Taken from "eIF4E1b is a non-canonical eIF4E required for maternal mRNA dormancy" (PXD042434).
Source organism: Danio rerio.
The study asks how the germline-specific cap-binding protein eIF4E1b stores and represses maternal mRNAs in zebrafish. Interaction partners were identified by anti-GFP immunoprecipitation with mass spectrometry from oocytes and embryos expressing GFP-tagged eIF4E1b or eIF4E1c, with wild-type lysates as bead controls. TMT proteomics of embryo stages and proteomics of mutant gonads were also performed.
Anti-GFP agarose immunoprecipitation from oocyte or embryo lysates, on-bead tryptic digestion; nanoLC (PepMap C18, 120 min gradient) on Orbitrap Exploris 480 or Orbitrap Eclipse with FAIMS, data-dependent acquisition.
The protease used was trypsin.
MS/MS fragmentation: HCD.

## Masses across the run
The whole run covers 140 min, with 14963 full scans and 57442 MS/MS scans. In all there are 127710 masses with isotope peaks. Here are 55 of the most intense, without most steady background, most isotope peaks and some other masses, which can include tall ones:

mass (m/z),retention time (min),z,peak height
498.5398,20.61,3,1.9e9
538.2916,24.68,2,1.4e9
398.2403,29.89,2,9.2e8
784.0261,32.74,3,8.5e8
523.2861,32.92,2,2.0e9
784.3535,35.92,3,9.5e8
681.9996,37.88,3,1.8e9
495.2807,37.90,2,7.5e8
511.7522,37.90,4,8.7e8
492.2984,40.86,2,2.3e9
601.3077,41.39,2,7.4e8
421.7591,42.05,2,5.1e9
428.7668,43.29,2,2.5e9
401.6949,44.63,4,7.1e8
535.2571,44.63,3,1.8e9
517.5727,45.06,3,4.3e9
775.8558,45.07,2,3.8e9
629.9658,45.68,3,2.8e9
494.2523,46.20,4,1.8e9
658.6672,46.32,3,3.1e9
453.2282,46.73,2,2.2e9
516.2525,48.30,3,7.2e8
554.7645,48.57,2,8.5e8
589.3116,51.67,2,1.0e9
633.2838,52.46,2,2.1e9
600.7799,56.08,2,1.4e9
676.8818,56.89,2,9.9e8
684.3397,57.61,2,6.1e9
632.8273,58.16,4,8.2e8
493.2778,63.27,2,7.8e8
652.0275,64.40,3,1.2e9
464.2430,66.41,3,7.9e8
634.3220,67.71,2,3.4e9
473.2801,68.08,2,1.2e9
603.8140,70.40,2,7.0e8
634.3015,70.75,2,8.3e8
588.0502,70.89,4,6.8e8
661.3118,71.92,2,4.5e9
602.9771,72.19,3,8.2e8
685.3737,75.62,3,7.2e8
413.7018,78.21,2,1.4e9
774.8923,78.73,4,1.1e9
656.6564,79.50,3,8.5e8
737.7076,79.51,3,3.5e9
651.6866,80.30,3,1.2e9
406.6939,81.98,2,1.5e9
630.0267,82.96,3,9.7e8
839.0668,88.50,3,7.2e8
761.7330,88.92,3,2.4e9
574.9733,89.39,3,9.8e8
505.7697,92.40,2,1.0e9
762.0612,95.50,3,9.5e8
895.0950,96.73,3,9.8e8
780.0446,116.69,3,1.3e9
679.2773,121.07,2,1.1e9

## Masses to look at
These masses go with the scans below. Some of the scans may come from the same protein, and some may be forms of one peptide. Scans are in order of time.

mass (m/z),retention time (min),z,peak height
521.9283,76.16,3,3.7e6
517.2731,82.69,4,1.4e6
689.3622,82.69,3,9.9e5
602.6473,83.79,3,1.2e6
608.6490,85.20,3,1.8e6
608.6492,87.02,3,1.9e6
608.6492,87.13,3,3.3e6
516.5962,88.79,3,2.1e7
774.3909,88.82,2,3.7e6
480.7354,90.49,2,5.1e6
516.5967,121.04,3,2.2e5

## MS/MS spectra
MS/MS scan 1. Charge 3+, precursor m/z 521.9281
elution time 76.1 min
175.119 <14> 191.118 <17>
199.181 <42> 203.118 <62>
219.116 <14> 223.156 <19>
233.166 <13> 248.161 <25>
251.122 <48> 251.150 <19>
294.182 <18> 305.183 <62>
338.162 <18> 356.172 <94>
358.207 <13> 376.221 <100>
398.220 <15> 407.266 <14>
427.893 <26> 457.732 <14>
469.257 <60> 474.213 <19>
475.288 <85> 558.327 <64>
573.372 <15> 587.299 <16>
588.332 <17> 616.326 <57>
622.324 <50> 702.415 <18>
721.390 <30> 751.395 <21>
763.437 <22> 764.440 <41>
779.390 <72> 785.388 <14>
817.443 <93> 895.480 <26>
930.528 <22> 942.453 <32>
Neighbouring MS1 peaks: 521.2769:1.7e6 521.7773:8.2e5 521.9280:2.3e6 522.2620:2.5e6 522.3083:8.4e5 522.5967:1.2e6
Top candidate: AFHIFYYM[+15.9949]VAGTK, 99%
Marked peaks: y2 +TK 248.161, y3 +G 305.183, y4 +A 376.221, y5 +V 475.288, y6 +M[+15.9949] 622.324, y7 +Y 785.388, b2 +AF 219.116, b3 +H 356.172, b4 +I 469.257, b5 +F 616.326, b6 +Y 779.390, b7 +Y 942.453, y4-H2O 358.207, y6-CH4SO 558.327, y7-CH4SO 721.390, b3-H2O 338.162, a2 191.118, a5 588.332, a6 751.395, int. HI-CO 223.156, int. HI 251.150, int. FHI 398.220
Apparently also in the isolation window: LLDELTLAR [z=2] - y1 175.119, y5 573.372, y6 702.415, y7 817.443, y8 930.528

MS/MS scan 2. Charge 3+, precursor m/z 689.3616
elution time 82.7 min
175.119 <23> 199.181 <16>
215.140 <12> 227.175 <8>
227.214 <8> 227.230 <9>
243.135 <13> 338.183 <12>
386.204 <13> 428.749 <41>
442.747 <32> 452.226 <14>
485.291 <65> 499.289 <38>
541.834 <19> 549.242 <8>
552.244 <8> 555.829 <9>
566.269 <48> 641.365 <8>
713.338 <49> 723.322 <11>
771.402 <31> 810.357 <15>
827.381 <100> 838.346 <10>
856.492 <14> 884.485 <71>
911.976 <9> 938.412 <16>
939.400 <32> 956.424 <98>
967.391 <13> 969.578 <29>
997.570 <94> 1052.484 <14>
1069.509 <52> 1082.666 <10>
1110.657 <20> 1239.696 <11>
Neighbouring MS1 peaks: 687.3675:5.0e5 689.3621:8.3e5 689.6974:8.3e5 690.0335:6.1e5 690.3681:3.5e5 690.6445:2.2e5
Top candidate: DKLREELLLENFNNYR, 99%
Marked peaks: y1 +R 175.119, y2 +Y 338.183, y3 +N 452.226, y4 +N 566.269, y5 +F 713.338, y6 +N 827.381, y7 +E 956.424, y8 +L 1069.509, y14^2 911.976, b6 771.402, b6^2 386.204, b7 +L 884.485, b7^2 442.747, b8 +L 997.570, b8^2 499.289, b9 +L 1110.657, b9^2 555.829, b10 +E 1239.696, y4-NH3 549.242, y6-NH3 810.357, y7-H2O 938.412, y7-NH3 939.400, y8-NH3 1052.484, a7 856.492, a8 969.578, a9 1082.666, int. LL-CO 199.181, int. EL-CO 215.140, int. LL 227.175, int. EL 243.135

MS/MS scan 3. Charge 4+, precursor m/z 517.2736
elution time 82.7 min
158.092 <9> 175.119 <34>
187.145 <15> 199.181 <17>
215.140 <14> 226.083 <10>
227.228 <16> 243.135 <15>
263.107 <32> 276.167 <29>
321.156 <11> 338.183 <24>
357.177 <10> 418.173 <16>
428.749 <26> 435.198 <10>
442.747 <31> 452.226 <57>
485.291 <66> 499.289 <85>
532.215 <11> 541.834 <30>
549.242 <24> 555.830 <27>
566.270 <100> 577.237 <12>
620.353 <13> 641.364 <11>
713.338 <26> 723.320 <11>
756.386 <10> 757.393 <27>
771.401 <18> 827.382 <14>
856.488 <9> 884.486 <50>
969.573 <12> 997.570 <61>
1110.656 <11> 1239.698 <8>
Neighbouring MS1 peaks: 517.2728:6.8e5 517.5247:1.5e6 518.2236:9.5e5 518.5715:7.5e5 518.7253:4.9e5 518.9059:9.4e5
Same neutral mass as scan 2, in a different charge state and at about the same time. The peaks in common include scan 2's b9^2, b10, y1, y2, y3, y4, y5 and y6.
Top candidate: DKLREELLLENFNNYR, 99%
Marked peaks: y1 +R 175.119, y2 +Y 338.183, y3 +N 452.226, y4 +N 566.270, y5 +F 713.338, y5^2 357.177, y6 +N 827.382, b6 771.401, b7 +L 884.486, b7^2 442.747, b8 +L 997.570, b8^2 499.289, b9 +L 1110.656, b9^2 555.830, b10 +E 1239.698, b10^2 620.353, y1-NH3 158.092, y2-NH3 321.156, y3-NH3 435.198, y4-NH3 549.242, a7 856.488, a8 969.573, int. EL-CO 215.140, int. EL 243.135

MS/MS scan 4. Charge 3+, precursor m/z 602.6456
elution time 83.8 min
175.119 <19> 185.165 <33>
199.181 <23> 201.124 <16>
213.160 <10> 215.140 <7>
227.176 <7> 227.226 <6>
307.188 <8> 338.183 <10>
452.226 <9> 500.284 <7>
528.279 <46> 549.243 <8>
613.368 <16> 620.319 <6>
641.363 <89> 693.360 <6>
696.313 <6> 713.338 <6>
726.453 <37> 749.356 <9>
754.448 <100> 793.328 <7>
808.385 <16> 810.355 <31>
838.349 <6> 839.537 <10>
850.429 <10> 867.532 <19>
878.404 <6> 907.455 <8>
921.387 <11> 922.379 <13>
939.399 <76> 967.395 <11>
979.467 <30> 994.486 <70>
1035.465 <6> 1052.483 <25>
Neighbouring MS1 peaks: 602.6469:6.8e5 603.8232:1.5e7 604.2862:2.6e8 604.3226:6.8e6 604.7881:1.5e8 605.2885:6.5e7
Against scan 2, the neutral mass is about 260.15 Da lighter. Shared peaks include scan 2's y1, y2, y3 and y5.
Top candidate: LREELLLEN[-17.0265]FNNYR, 60%; else LREELLLENFN[-17.0265]NYR, 15%
Marked peaks for the leading candidate: y1 +R 175.119, y2 +Y 338.183, y3 +N 452.226, y5 +FN 713.338, y6 +N[-17.0265] 810.355, y7 +E 939.399, y8 +L 1052.483, b4 528.279, b5 +L 641.363, b6 +L 754.448, b7 +L 867.532, y4-NH3 549.243, y5-NH3 696.313, y6-NH3 793.328, y7-H2O 921.387, y7-NH3 922.379, y8-NH3 1035.465, a4 500.284, a5 613.368, a6 726.453, a7 839.537, int. LL-CO 199.181, int. LL 227.176

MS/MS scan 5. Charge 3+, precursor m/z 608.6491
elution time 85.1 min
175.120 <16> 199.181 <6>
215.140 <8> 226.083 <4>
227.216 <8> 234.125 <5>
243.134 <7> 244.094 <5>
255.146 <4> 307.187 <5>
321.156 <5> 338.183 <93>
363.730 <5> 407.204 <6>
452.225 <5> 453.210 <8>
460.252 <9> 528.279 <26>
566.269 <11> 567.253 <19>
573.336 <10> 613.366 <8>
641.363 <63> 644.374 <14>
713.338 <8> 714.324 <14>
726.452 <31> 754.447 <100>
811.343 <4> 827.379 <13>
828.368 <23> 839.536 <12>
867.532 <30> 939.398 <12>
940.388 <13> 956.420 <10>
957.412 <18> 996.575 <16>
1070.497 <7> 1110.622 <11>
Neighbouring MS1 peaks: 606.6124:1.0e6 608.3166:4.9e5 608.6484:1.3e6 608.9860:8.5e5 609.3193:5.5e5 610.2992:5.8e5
Top candidate: LREELLLENFNN[+0.9840]YR, 95%
Marked peaks: y1 +R 175.120, y2 +Y 338.183, y3 +N[+0.9840] 453.210, y4 +N 567.253, y5 +F 714.324, y6 +N 828.368, y7 +E 957.412, y8 +L 1070.497, b4 528.279, b5 +L 641.363, b6 +L 754.447, b7 +L 867.532, b8 +E 996.575, b9 +N 1110.622, y2-NH3 321.156, y6-NH3 811.343, y7-H2O 939.398, y7-NH3 940.388, a5 613.366, a6 726.452, a7 839.536, int. EL-CO 215.140, int. EN-H2O 226.083, int. EL 243.134, int. EN 244.094

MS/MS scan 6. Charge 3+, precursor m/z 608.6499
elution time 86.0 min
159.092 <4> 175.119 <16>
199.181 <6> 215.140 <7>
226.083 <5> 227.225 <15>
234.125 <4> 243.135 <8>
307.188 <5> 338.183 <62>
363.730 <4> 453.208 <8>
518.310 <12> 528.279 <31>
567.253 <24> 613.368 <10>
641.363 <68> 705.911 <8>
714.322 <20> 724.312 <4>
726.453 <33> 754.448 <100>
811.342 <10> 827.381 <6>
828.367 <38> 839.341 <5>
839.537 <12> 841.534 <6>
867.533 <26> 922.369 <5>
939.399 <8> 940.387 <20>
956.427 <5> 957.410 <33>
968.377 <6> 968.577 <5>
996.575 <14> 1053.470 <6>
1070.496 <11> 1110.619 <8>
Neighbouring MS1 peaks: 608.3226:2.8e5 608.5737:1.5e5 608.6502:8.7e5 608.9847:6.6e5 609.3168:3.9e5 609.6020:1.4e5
The same precursor as scan 5. The peaks in common include that scan's y1, y2, y3, y4, y5, y6, y7 and y8.
Top candidate: LREELLLENFNN[+0.9840]YR, 98%
Marked peaks: y1 +R 175.119, y2 +Y 338.183, y3 +N[+0.9840] 453.208, y4 +N 567.253, y5 +F 714.322, y6 +N 828.367, y7 +E 957.410, y8 +L 1070.496, b4 528.279, b5 +L 641.363, b6 +L 754.448, b7 +L 867.533, b8 +E 996.575, b9 +N 1110.619, y6-NH3 811.342, y7-H2O 939.399, y7-NH3 940.387, y8-NH3 1053.470, a5 613.368, a6 726.453, a7 839.537, a8 968.577, int. EL-CO 215.140, int. EL 243.135

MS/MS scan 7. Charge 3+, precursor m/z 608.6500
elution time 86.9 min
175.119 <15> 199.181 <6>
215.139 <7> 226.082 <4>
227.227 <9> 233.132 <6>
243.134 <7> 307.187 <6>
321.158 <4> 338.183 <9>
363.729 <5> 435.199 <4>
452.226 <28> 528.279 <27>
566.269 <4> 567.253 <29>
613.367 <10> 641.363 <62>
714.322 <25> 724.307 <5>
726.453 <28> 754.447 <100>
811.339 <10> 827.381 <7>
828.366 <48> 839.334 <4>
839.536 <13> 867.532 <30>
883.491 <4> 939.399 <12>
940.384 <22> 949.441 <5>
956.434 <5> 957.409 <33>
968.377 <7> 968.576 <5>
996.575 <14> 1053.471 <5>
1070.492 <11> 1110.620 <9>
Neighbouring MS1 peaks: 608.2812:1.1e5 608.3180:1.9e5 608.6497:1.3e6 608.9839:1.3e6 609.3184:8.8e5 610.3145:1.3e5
Same precursor as scan 6. A modification may sit on another residue here, which would move the fragments between the two sites. The peaks in common include that scan's b9, y1, y2, y4, y5, y6, y7 and y8.
Top candidate: LREELLLENFN[+0.9840]NYR, 98%
Marked peaks: y1 +R 175.119, y2 +Y 338.183, y3 +N 452.226, y4 +N[+0.9840] 567.253, y5 +F 714.322, y6 +N 828.366, y7 +E 957.409, y8 +L 1070.492, b4 528.279, b5 +L 641.363, b6 +L 754.447, b7 +L 867.532, b8 +E 996.575, b9 +N 1110.620, y2-NH3 321.158, y3-NH3 435.199, y6-NH3 811.339, y7-H2O 939.399, y7-NH3 940.384, y8-NH3 1053.471, a5 613.367, a6 726.453, a7 839.536, a8 968.576, int. EL-CO 215.139, int. EL 243.134

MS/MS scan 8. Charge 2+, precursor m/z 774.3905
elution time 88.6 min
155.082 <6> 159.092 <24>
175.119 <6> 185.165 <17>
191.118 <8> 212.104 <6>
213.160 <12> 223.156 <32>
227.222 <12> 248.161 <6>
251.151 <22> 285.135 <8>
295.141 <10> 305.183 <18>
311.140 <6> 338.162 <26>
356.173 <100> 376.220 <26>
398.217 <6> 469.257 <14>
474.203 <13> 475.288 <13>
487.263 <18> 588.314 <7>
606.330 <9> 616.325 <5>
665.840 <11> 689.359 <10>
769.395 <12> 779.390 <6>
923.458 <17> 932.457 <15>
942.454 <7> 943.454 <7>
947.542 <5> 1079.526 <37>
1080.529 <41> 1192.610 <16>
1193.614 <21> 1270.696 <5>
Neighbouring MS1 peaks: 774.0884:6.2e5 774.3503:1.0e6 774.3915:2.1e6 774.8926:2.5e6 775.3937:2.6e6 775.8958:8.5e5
Relative to scan 1, this peptide measures about 16.00 Da lighter. Recurring here: that scan's b4, b5, b6, b7, y2, y3, y4 and y5. Shifted by that mass: scan 1's y6 to 606.330, y7 to 769.395.
Top candidate: AFHIFYYMVAGTK, 99%
Marked peaks: y2 +TK 248.161, y3 +G 305.183, y4 +A 376.220, y5 +V 475.288, y6 +M 606.330, y7 +Y 769.395, y8 +Y 932.457, y9 +F 1079.526, y10 +I 1192.610, b3 +AFH 356.173, b4 +I 469.257, b5 +F 616.325, b6 +Y 779.390, b7 +Y 942.454, y6-H2O 588.314, b3-H2O 338.162, a2 191.118, int. HI-CO 223.156, int. HI 251.151, int. FH 285.135, int. FY 311.140, int. FHI 398.217, int. FYY 474.203, b7 iso1 943.454, y9 iso1 1080.529, y10 iso1 1193.614

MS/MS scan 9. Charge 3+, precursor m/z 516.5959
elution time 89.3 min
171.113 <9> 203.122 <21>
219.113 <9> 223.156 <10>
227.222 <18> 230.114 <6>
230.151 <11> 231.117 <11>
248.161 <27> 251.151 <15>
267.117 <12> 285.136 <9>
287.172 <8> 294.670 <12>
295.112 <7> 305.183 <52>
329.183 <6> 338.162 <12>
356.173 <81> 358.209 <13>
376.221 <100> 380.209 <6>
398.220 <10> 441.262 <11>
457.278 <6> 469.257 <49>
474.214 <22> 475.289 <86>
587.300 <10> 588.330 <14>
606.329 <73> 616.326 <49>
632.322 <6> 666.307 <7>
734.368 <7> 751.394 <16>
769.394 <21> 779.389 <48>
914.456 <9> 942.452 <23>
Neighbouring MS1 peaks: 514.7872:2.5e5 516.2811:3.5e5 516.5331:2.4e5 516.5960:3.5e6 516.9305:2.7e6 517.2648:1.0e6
Same neutral mass as scan 8, in a different charge state. The peaks in common include scan 8's b6, b7, y2, y3, y4, y5, y6 and y7.
Top candidate: AFHIFYYMVAGTK, 99%
Marked peaks: y2 +TK 248.161, y3 +G 305.183, y4 +A 376.221, y5 +V 475.289, y6 +M 606.329, y7 +Y 769.394, b2 +AF 219.113, b3 +H 356.173, b4 +I 469.257, b5 +F 616.326, b6 +Y 779.389, b7 +Y 942.452, y2-H2O 230.151, y3-H2O 287.172, y4-H2O 358.209, y5-H2O 457.278, b3-H2O 338.162, a4 441.262, a5 588.330, a6 751.394, a7 914.456, int. VA 171.113, int. MV-CO 203.122, int. HI-CO 223.156, int. AGT 230.114, int. MV 231.117, int. HI 251.151, int. YM-CO 267.117, int. FH 285.136, int. YM 295.112, int. VAGT 329.183, int. FHI 398.220

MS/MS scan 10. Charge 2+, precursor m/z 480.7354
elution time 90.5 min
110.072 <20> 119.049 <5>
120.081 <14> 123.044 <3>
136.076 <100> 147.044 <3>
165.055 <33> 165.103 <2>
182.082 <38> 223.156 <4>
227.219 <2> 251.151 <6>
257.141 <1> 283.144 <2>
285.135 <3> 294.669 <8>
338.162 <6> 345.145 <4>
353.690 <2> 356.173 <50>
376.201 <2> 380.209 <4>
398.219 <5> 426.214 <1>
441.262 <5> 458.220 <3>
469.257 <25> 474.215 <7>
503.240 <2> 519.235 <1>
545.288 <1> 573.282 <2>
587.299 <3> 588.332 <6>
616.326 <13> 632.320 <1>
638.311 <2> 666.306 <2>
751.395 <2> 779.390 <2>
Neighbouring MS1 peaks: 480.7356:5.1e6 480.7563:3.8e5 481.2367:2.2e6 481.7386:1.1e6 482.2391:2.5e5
Relative to scan 9, the neutral mass is about 587.31 Da lighter. Recurring here: scan 9's b3, b4, b5 and b6. Shifted by that mass: that scan's y7 to 182.082 (y1 here).
Top candidate: AFHIFYY, 90%
Marked peaks: y1 +Y 182.082, y2 +Y 345.145, b3 +AFH 356.173, b4 +I 469.257, b5 +F 616.326, b6 +Y 779.390, b3-H2O 338.162, a4 441.262, a5 588.332, a6 751.395, int. HI-CO 223.156, int. HI 251.151, int. FH-CO 257.141, int. FH 285.135, int. FHI 398.219, int. FHIF 545.288, Imm-H 110.072, Imm-F 120.081, Imm-Y 136.076

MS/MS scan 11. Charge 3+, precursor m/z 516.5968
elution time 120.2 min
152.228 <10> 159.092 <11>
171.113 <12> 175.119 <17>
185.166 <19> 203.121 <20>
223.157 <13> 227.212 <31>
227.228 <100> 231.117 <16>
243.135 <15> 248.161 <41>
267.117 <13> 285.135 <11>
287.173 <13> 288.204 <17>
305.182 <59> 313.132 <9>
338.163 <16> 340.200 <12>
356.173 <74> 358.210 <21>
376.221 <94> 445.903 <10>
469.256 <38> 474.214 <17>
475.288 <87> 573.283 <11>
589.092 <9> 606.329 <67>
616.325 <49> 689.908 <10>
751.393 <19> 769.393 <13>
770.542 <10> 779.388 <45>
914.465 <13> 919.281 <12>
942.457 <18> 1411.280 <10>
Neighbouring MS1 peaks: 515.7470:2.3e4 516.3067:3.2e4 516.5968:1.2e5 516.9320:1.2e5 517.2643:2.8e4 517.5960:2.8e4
The same neutral mass as scan 8, at another charge, but 32 min later. The peaks in common include scan 8's b6, b7, y2, y3, y4, y5, y6 and y7.
Top candidate: AFHIFYYMVAGTK, 99%
Marked peaks: y2 +TK 248.161, y3 +G 305.182, y4 +A 376.221, y5 +V 475.288, y6 +M 606.329, y7 +Y 769.393, b3 +AFH 356.173, b4 +I 469.256, b5 +F 616.325, b6 +Y 779.388, b7 +Y 942.457, y3-H2O 287.173, y4-H2O 358.210, b3-H2O 338.163, a6 751.393, int. VA 171.113, int. MV-CO 203.121, int. MV 231.117, int. FH 285.135

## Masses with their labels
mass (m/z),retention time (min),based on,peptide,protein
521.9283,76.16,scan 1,AFHIFYYM[+15.9949]VAGTK,myh11a
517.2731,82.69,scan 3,DKLREELLLENFNNYR,myh11a
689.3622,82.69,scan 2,DKLREELLLENFNNYR,myh11a
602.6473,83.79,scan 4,LREELLLEN[-17.0265]FNNYR (uncertain),"myh11a, if the peptide is right"
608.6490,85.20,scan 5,LREELLLENFNN[+0.9840]YR,myh11a
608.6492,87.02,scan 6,LREELLLENFNN[+0.9840]YR,myh11a
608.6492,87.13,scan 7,LREELLLENFN[+0.9840]NYR,myh11a
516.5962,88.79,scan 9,AFHIFYYMVAGTK,myh11a
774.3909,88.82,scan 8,AFHIFYYMVAGTK,myh11a
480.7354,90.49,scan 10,AFHIFYY,myh11a
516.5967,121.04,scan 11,AFHIFYYMVAGTK,myh11a

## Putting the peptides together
- Scans 1, 2, 3, 5, 6, 7, 8, 9, 10 and 11: 4 peptides of Myosin-11a isoform X1 (myh11a, A0A8M9QFE6). These scans cover residues 287-315 of its 1983 residues. Scan 4 may belong here too.